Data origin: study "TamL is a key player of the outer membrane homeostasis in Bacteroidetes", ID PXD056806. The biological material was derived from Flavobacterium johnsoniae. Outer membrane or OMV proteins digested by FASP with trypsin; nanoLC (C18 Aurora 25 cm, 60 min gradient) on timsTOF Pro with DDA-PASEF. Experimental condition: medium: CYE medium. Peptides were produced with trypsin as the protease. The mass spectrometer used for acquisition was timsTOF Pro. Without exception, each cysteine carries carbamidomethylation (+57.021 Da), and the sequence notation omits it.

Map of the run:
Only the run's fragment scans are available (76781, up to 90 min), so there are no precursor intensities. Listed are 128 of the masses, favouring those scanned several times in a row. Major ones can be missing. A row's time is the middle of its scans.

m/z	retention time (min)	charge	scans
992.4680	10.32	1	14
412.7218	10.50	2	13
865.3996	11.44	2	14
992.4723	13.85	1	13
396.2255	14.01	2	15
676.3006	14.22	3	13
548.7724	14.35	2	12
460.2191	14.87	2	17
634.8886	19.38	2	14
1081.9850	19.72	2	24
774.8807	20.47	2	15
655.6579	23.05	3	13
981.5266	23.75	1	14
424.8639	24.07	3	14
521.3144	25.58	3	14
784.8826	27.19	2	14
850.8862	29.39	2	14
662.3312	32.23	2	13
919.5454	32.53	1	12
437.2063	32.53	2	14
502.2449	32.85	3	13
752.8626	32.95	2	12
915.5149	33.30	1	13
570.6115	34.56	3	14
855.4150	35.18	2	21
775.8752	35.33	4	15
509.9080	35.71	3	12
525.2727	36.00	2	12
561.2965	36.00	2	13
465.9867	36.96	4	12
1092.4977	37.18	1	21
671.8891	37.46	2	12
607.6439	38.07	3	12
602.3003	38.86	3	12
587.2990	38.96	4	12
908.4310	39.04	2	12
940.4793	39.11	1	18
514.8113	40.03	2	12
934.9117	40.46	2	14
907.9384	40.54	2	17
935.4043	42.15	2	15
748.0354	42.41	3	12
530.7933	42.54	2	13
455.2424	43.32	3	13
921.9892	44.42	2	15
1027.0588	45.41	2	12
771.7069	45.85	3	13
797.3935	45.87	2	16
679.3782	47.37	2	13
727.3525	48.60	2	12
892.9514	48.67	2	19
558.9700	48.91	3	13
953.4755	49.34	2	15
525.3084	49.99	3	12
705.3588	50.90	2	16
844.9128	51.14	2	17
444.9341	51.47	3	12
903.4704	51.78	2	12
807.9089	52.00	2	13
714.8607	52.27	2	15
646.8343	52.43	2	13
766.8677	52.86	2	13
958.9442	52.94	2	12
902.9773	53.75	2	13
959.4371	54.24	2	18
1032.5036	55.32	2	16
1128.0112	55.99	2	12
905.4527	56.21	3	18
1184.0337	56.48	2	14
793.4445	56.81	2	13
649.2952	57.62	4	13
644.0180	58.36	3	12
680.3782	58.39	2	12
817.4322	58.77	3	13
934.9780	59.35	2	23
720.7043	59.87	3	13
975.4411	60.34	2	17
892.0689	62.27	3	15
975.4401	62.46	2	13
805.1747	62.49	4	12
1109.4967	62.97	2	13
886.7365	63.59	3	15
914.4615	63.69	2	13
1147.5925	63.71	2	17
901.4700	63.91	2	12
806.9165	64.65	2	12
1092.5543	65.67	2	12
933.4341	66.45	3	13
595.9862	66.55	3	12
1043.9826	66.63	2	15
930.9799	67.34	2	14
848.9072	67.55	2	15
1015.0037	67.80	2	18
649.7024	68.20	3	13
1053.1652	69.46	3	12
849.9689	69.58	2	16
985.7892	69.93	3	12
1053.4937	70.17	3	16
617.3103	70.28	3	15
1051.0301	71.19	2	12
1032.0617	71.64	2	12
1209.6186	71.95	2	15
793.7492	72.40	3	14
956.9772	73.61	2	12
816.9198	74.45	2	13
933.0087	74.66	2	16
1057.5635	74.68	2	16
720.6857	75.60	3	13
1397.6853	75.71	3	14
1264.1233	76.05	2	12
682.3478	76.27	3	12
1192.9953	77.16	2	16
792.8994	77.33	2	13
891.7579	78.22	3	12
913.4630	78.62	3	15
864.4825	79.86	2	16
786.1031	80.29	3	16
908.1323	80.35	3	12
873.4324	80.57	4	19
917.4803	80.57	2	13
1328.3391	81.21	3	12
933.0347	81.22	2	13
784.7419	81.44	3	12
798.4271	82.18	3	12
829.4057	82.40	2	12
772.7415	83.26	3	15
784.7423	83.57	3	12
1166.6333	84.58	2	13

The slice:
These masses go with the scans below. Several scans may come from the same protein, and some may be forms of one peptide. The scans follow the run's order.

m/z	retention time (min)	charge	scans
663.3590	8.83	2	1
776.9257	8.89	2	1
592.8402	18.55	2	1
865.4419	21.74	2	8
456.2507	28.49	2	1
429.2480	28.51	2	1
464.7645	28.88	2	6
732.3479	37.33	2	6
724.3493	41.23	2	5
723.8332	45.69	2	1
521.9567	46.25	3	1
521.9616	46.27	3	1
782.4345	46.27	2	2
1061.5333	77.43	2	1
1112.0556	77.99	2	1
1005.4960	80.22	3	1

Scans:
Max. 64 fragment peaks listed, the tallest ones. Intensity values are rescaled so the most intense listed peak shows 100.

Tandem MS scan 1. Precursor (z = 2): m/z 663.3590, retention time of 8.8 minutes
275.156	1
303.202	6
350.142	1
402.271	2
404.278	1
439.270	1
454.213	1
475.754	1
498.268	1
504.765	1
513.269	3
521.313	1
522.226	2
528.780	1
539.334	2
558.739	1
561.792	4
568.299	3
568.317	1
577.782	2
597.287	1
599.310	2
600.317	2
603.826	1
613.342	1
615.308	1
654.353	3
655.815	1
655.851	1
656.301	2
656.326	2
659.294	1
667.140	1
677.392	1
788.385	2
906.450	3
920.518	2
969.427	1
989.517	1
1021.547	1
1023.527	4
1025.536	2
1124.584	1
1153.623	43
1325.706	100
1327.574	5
Peptide matches: {"TAPHDHKHVVGK": "very strong"}
From: L-glutamate gamma-semialdehyde dehydrogenase (SAMN05444388_101152, A0A1M5FX64)
Peaks accounted for:
m/z 303.202: y3
m/z 402.271: y4
m/z 539.334: y5
m/z 528.780: y9^2
m/z 1153.623: y10
m/z 522.226: b5
m/z 659.294: b6
m/z 1023.527: b9
m/z 561.792: b10^2
m/z 568.317: y10-H2O^2
m/z 603.826: y11-H2O^2
m/z 906.450: b8-H2O
m/z 454.213: b8-NH3^2
m/z 654.353: precursor-H2O^2
m/z 1325.706: precursor

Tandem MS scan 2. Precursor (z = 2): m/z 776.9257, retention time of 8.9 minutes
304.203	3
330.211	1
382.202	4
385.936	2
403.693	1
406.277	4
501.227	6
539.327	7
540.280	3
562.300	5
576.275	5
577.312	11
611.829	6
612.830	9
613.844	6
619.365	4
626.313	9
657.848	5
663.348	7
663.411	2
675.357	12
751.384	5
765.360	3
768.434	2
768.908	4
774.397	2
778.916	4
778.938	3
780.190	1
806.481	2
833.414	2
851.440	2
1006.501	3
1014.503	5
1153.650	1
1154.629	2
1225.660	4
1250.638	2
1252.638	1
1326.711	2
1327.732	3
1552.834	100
Against scan 1, the neutral mass is about 227.13 Da heavier. The peaks in common include scan 1's y5. Moved by the same mass, divided by the ion's charge: scan 1's b9 to 1250.638 (b11 here), b10^2 to 675.357 (b12^2 here).
Peptide matches: {"NITAPHDHKHVVGK": "strong"}
From: L-glutamate gamma-semialdehyde dehydrogenase (SAMN05444388_101152, A0A1M5FX64)
Peaks accounted for:
m/z 539.327: y5
m/z 577.312: y10^2
m/z 612.830: y11^2
m/z 663.348: y12^2
m/z 1014.503: b9
m/z 1250.638: b11
m/z 675.357: b12^2
m/z 382.202: b4-H2O
m/z 1552.834: precursor

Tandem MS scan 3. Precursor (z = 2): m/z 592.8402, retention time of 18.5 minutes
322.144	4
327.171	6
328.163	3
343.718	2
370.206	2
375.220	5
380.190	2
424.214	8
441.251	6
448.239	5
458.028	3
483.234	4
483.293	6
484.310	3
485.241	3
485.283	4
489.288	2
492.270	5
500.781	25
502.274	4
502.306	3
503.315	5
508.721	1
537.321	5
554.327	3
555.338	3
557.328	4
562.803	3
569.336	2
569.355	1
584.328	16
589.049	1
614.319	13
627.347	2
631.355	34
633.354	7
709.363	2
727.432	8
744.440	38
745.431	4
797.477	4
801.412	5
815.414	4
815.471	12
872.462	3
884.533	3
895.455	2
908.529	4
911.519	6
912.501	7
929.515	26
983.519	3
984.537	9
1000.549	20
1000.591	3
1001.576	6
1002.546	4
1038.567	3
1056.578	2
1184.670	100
Peptide matches: {"AIANALEARQK": "very strong"}
From: L-glutamate gamma-semialdehyde dehydrogenase (SAMN05444388_101152, A0A1M5FX64)
Peaks accounted for:
m/z 502.306: y4
m/z 631.355: y5
m/z 744.440: y6
m/z 815.471: y7
m/z 929.515: y8
m/z 1000.549: y9
m/z 500.781: y9^2
m/z 557.328: y10^2
m/z 370.206: b4
m/z 441.251: b5
m/z 554.327: b6
m/z 1038.567: b10
m/z 485.283: y4-NH3
m/z 614.319: y5-NH3
m/z 797.477: y7-H2O
m/z 911.519: y8-H2O
m/z 912.501: y8-NH3
m/z 983.519: y9-NH3
m/z 492.270: y9-NH3^2
m/z 424.214: b5-NH3
m/z 584.328: precursor-NH3^2
m/z 1184.670: precursor

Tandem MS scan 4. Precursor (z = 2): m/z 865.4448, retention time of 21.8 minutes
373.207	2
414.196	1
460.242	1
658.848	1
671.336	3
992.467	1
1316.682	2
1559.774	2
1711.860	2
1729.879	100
Peptide matches: {"AVNEPVKSYAPNSPEK": "strong"}
From: L-glutamate gamma-semialdehyde dehydrogenase (SAMN05444388_101152, A0A1M5FX64)
Peaks accounted for:
m/z 373.207: y3
m/z 460.242: y4
m/z 671.336: y6
m/z 992.467: y9
m/z 1316.682: y12
m/z 658.848: y12^2
m/z 1559.774: y14
m/z 414.196: b4
m/z 1729.879: precursor

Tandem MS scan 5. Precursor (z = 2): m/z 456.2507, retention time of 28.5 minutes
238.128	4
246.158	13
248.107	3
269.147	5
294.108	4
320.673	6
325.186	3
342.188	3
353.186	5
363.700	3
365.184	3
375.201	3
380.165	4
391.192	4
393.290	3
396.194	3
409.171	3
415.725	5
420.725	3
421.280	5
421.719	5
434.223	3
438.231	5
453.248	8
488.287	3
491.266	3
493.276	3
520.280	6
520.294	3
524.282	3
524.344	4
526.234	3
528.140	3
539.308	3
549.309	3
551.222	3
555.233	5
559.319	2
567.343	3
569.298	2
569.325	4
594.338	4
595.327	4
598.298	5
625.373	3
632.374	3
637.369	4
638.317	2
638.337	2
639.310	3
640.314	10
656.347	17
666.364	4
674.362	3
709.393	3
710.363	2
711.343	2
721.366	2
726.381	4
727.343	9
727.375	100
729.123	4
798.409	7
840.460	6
Peptide matches: {"AIAN(-nh3)ALEAR": "moderate"}
From: L-glutamate gamma-semialdehyde dehydrogenase (SAMN05444388_101152, A0A1M5FX64), if the peptide is right
Peaks accounted for:
m/z 246.158: y2
m/z 375.201: y3
m/z 488.287: y4
m/z 559.319: y5
m/z 656.347: y6
m/z 727.375: y7
m/z 840.460: y8
m/z 420.725: y8^2
m/z 353.186: b4
m/z 638.317: y6-H2O
m/z 639.310: y6-NH3
m/z 710.363: y7-NH3
m/z 520.280: b6-NH3

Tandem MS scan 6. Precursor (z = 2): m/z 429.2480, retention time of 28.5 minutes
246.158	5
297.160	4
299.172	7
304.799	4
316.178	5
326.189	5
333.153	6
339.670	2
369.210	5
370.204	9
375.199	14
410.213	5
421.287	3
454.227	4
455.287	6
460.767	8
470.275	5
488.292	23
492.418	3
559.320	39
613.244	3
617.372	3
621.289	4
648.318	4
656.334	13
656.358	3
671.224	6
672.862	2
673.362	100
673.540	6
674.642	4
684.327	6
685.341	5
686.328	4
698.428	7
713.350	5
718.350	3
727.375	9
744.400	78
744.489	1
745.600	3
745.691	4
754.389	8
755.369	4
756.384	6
Peptide matches: {"IANALEAR": "very strong"}
From: L-glutamate gamma-semialdehyde dehydrogenase (SAMN05444388_101152, A0A1M5FX64)
Peaks accounted for:
m/z 246.158: y2
m/z 375.199: y3
m/z 559.320: y5
m/z 673.362: y6
m/z 744.400: y7
m/z 299.172: b3
m/z 370.204: b4
m/z 470.275: y4-H2O
m/z 656.334: y6-NH3
m/z 727.375: y7-NH3

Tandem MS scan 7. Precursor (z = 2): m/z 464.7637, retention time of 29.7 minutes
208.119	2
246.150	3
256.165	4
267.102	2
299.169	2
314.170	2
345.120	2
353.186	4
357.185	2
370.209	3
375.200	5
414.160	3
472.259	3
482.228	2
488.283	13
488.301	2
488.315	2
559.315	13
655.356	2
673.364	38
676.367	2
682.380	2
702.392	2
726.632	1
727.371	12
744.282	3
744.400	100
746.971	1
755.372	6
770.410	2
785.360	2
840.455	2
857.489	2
Compared with scan 6, the neutral mass is about 71.03 Da heavier. Recurring here: that scan's y3, y5, y6 and y7. Moved by the same mass: scan 6's b3 to 370.209 (b4 here).
Peptide matches: {"AIANALEAR": "very strong"}
From: L-glutamate gamma-semialdehyde dehydrogenase (SAMN05444388_101152, A0A1M5FX64)
Peaks accounted for:
m/z 375.200: y3
m/z 488.283: y4
m/z 559.315: y5
m/z 673.364: y6
m/z 744.400: y7
m/z 857.489: y8
m/z 256.165: b3
m/z 370.209: b4
m/z 357.185: y3-H2O
m/z 655.356: y6-H2O
m/z 727.371: y7-NH3
m/z 840.455: y8-NH3
m/z 353.186: b4-NH3
m/z 299.169: int(IAN)
m/z 314.170: int(ALE)

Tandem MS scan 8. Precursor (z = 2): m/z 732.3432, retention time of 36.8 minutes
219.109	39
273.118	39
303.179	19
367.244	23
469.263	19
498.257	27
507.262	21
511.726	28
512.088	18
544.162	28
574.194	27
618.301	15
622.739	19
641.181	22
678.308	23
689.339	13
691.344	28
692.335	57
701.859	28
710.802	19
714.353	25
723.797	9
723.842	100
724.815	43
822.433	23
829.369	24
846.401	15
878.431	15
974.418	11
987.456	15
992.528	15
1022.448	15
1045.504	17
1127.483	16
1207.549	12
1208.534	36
Peptide matches: {"QKWANM(ox)AWEQR": "strong"}
From: L-glutamate gamma-semialdehyde dehydrogenase (SAMN05444388_101152, A0A1M5FX64)
Peaks accounted for:
m/z 303.179: y2
m/z 618.301: y4
m/z 689.339: y5
m/z 1207.549: y9
m/z 846.401: b7
m/z 829.369: b7-NH3
m/z 723.842: precursor-NH3^2

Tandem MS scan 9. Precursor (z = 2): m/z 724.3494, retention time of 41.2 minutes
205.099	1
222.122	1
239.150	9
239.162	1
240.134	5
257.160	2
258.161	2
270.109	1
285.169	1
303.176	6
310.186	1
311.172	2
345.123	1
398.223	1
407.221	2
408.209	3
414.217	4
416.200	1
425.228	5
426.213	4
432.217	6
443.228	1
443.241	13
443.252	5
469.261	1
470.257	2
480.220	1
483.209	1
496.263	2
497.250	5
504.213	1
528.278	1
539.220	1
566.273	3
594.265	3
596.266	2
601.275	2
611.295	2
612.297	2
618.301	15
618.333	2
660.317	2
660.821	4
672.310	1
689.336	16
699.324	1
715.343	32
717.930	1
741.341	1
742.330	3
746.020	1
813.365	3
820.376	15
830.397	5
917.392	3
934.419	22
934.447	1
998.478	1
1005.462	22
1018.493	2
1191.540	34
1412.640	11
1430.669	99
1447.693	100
Compared with scan 8, this peptide measures about 15.99 Da lighter. The peaks in common include that scan's y2, y4 and y5. Shifted by that mass: that scan's b7 to 830.397, y9 to 1191.540.
Peptide matches: {"QKWANMAWEQR": "very strong"}
From: L-glutamate gamma-semialdehyde dehydrogenase (SAMN05444388_101152, A0A1M5FX64)
Peaks accounted for:
m/z 303.176: y2
m/z 432.217: y3
m/z 618.301: y4
m/z 689.336: y5
m/z 820.376: y6
m/z 934.419: y7
m/z 1005.462: y8
m/z 1191.540: y9
m/z 596.266: y9^2
m/z 660.317: y10^2
m/z 257.160: b2
m/z 443.241: b3
m/z 830.397: b7
m/z 285.169: y2-H2O
m/z 601.275: y4-NH3
m/z 672.310: y5-NH3
m/z 917.392: y7-NH3
m/z 239.150: b2-H2O
m/z 240.134: b2-NH3
m/z 425.228: b3-H2O
m/z 426.213: b3-NH3
m/z 496.263: b4-H2O
m/z 497.250: b4-NH3
m/z 611.295: b5-NH3
m/z 741.341: b6-H2O
m/z 742.330: b6-NH3
m/z 813.365: b7-NH3
m/z 998.478: b8-H2O
m/z 715.343: precursor-H2O^2
m/z 1447.693: precursor

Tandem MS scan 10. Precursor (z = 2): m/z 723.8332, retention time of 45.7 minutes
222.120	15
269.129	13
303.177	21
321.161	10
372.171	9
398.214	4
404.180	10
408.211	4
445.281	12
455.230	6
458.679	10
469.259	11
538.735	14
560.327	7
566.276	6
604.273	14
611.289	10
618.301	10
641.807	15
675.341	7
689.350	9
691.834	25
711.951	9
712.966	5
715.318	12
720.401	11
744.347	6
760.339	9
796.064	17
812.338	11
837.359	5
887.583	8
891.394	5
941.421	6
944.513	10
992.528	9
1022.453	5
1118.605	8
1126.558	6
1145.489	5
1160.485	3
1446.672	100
Against scan 8, the neutral mass is about 17.02 Da lighter. Shared peaks include that scan's y2, y4 and y5.
Peptide matches: {"(pyro)-QKWANM(ox)AWEQR": "very strong"}
From: L-glutamate gamma-semialdehyde dehydrogenase (SAMN05444388_101152, A0A1M5FX64)
Peaks accounted for:
m/z 303.177: y2
m/z 618.301: y4
m/z 689.350: y5
m/z 604.273: y9^2
m/z 611.289: b5
m/z 222.120: b2-H2O
m/z 408.211: b3-H2O
m/z 812.338: b7-NH3
m/z 398.214: a3
m/z 691.834: precursor-CH4SO^2
m/z 715.318: precursor-NH3^2
m/z 372.171: int(WAN)

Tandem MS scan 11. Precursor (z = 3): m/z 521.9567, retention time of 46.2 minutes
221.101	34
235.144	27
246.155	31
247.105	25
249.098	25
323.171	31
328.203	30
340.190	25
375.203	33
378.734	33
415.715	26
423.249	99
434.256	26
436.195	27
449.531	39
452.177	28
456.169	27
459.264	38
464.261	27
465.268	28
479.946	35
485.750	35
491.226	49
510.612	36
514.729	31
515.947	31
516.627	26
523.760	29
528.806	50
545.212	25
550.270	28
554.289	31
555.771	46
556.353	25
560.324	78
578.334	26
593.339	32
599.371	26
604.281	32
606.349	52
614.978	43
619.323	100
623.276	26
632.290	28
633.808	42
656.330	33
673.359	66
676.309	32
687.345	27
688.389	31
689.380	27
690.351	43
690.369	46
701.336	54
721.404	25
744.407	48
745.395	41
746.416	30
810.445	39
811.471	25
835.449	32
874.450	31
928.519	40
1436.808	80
Relative to scan 7, this peptide measures about 635.34 Da heavier. Shared peaks include that scan's y3, y6 and y7.
Peptide matches: {"QHIEKAIANALEAR": "very strong"}
From: L-glutamate gamma-semialdehyde dehydrogenase (SAMN05444388_101152, A0A1M5FX64)
Peaks accounted for:
m/z 246.155: y2
m/z 375.203: y3
m/z 673.359: y6
m/z 744.407: y7
m/z 928.519: y9
m/z 528.806: y10^2
m/z 593.339: y11^2
m/z 656.330: y6-NH3
m/z 249.098: b2-NH3
m/z 491.226: b4-NH3
m/z 619.323: b5-NH3
m/z 689.380: b6-H2O
m/z 690.351: b6-NH3
m/z 515.947: precursor-H2O^3

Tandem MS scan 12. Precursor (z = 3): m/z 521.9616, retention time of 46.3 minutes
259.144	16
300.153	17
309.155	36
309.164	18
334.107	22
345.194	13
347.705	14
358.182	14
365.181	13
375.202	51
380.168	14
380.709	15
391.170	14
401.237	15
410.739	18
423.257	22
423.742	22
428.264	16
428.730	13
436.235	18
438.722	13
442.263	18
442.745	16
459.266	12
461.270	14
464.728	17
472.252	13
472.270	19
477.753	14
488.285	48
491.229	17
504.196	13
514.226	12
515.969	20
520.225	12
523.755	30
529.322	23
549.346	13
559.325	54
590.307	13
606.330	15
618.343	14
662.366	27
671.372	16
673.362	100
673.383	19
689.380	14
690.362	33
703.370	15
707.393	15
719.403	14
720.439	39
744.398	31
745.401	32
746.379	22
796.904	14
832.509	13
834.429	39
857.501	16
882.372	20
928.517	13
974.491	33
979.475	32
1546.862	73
The same precursor as scan 11 and at about the same time. The peaks in common include that scan's y3, y6, y7 and y9.
Peptide matches: {"QHIEKAIANALEAR": "very strong"}
From: L-glutamate gamma-semialdehyde dehydrogenase (SAMN05444388_101152, A0A1M5FX64)
Peaks accounted for:
m/z 375.202: y3
m/z 488.285: y4
m/z 559.325: y5
m/z 673.362: y6
m/z 744.398: y7
m/z 857.501: y8
m/z 928.517: y9
m/z 707.393: b6
m/z 410.739: b7^2
m/z 491.229: b4-NH3
m/z 618.343: b5-H2O
m/z 689.380: b6-H2O
m/z 690.362: b6-NH3
m/z 345.194: b6-H2O^2

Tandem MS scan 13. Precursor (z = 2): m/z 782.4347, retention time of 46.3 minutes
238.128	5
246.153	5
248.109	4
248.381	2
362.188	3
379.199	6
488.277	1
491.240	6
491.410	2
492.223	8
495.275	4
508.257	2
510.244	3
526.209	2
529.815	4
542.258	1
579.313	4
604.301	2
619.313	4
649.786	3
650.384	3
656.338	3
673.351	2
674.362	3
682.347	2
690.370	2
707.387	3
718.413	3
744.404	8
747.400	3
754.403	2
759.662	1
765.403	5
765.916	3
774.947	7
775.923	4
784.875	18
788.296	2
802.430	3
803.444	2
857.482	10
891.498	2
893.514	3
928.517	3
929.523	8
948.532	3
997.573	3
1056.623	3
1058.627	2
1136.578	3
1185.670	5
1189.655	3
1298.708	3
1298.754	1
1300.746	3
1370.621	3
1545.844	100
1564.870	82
The same neutral mass as scan 11, at another charge and at about the same time. Recurring here: scan 11's y2, y6, y7 and y9.
Peptide matches: {"QHIEKAIANALEAR": "very strong"}
From: L-glutamate gamma-semialdehyde dehydrogenase (SAMN05444388_101152, A0A1M5FX64)
Peaks accounted for:
m/z 246.153: y2
m/z 488.277: y4
m/z 673.351: y6
m/z 744.404: y7
m/z 857.482: y8
m/z 928.517: y9
m/z 1056.623: y10
m/z 1185.670: y11
m/z 1298.754: y12
m/z 718.413: y13^2
m/z 508.257: b4
m/z 707.387: b6
m/z 891.498: b8
m/z 1189.655: b11
m/z 656.338: y6-NH3
m/z 248.109: b2-H2O
m/z 362.188: b3-NH3
m/z 619.313: b5-NH3
m/z 690.370: b6-NH3
m/z 803.444: b7-NH3
m/z 238.128: a2

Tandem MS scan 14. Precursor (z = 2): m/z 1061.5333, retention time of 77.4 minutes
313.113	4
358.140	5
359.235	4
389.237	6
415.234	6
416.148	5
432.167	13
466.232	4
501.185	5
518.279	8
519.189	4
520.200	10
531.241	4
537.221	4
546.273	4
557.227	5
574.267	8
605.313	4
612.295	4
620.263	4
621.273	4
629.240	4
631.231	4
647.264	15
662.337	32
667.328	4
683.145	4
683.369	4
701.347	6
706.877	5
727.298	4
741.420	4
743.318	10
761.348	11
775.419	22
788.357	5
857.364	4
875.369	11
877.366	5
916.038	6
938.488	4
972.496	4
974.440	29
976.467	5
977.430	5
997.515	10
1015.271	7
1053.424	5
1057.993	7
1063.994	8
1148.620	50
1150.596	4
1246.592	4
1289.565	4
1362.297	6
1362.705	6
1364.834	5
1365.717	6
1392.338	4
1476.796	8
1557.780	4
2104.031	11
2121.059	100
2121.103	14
Peptide matches: {"MWNSQIDVPLYIGSEEIK": "very strong"}
From: L-glutamate gamma-semialdehyde dehydrogenase (SAMN05444388_101152, A0A1M5FX64)
Peaks accounted for:
m/z 389.237: y3
m/z 518.279: y4
m/z 605.313: y5
m/z 662.337: y6
m/z 775.419: y7
m/z 938.488: y8
m/z 1148.620: y10
m/z 1362.705: y12
m/z 432.167: b3
m/z 647.264: b5
m/z 875.369: b7
m/z 974.440: b8
m/z 501.185: b4-H2O
m/z 629.240: b5-H2O
m/z 743.318: b6-NH3
m/z 857.364: b7-H2O

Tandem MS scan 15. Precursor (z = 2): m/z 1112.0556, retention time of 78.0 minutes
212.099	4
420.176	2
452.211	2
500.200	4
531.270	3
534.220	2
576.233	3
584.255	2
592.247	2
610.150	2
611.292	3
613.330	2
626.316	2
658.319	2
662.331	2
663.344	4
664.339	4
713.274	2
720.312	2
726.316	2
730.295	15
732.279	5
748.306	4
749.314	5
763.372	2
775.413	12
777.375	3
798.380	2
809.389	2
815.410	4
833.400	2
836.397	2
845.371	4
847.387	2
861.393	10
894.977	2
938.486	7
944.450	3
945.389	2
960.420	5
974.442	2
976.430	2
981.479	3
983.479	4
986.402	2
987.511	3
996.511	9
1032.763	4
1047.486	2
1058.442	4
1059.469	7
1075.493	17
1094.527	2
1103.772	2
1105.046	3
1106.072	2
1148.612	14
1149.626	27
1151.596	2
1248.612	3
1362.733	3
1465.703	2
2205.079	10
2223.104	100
Relative to scan 14, this peptide measures about 101.04 Da heavier. The peaks in common include scan 14's y6, y7, y8, y10 and y12. Moved by the same mass: scan 14's b5 to 748.306 (b6 here), b7 to 976.430 (b8 here), b8 to 1075.493 (b9 here).
Peptide matches: {"TMWNSQIDVPLYIGSEEIK": "strong"}
From: L-glutamate gamma-semialdehyde dehydrogenase (SAMN05444388_101152, A0A1M5FX64)
Peaks accounted for:
m/z 662.331: y6
m/z 775.413: y7
m/z 938.486: y8
m/z 1148.612: y10
m/z 1362.733: y12
m/z 748.306: b6
m/z 861.393: b7
m/z 976.430: b8
m/z 1075.493: b9
m/z 987.511: y17-NH3^2
m/z 730.295: b6-H2O
m/z 1058.442: b9-NH3
m/z 720.312: a6
m/z 833.400: a7
m/z 2223.104: precursor

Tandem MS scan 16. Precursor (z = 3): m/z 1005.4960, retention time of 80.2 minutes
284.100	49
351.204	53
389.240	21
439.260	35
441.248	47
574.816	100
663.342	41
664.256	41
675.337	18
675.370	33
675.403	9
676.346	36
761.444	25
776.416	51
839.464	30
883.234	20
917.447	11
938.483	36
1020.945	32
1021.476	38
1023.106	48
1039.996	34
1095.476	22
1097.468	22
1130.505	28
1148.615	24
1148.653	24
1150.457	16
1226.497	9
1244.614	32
Compared with scan 14, this peptide measures about 892.41 Da heavier. The peaks in common include scan 14's y3, y8 and y10.
Peptide matches: {"AAVQAAYTTM(ox)WNSQIDVPLYIGSEEIK": "weak"}
From: L-glutamate gamma-semialdehyde dehydrogenase (SAMN05444388_101152, A0A1M5FX64), if the peptide is right
Peaks accounted for:
m/z 389.240: y3
m/z 938.483: y8
m/z 1148.615: y10
m/z 574.816: y10^2
m/z 441.248: b5
m/z 675.337: b7

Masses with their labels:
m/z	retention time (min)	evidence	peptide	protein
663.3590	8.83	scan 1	TAPHDHKHVVGK	L-glutamate gamma-semialdehyde dehydrogenase (A0A1M5FX64)
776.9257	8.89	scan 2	NITAPHDHKHVVGK	L-glutamate gamma-semialdehyde dehydrogenase (A0A1M5FX64)
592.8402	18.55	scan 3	AIANALEARQK	L-glutamate gamma-semialdehyde dehydrogenase (A0A1M5FX64)
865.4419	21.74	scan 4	AVNEPVKSYAPNSPEK	L-glutamate gamma-semialdehyde dehydrogenase (A0A1M5FX64)
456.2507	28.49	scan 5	AIAN(-nh3)ALEAR (uncertain)	L-glutamate gamma-semialdehyde dehydrogenase (A0A1M5FX64), if the peptide is right
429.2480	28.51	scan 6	IANALEAR	L-glutamate gamma-semialdehyde dehydrogenase (A0A1M5FX64)
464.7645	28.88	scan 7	AIANALEAR	L-glutamate gamma-semialdehyde dehydrogenase (A0A1M5FX64)
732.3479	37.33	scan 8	QKWANM(ox)AWEQR	L-glutamate gamma-semialdehyde dehydrogenase (A0A1M5FX64)
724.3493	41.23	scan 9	QKWANMAWEQR	L-glutamate gamma-semialdehyde dehydrogenase (A0A1M5FX64)
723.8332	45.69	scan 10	(pyro)-QKWANM(ox)AWEQR	L-glutamate gamma-semialdehyde dehydrogenase (A0A1M5FX64)
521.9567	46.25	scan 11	QHIEKAIANALEAR	L-glutamate gamma-semialdehyde dehydrogenase (A0A1M5FX64)
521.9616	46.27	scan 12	QHIEKAIANALEAR	L-glutamate gamma-semialdehyde dehydrogenase (A0A1M5FX64)
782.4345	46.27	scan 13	QHIEKAIANALEAR	L-glutamate gamma-semialdehyde dehydrogenase (A0A1M5FX64)
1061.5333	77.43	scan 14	MWNSQIDVPLYIGSEEIK	L-glutamate gamma-semialdehyde dehydrogenase (A0A1M5FX64)
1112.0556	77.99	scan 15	TMWNSQIDVPLYIGSEEIK	L-glutamate gamma-semialdehyde dehydrogenase (A0A1M5FX64)
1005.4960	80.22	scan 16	AAVQAAYTTM(ox)WNSQIDVPLYIGSEEIK (uncertain)	L-glutamate gamma-semialdehyde dehydrogenase (A0A1M5FX64), if the peptide is right

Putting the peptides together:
- Scans 1, 2, 3, 4, 6, 7, 8, 9, 10, 11, 12, 13, 14 and 15: 10 peptides of L-glutamate gamma-semialdehyde dehydrogenase (SAMN05444388_101152, A0A1M5FX64). These scans cover residues 11-26, 35-53, 59-72 and 79-103 of its 541 residues. Scans 5 and 16 may belong here too.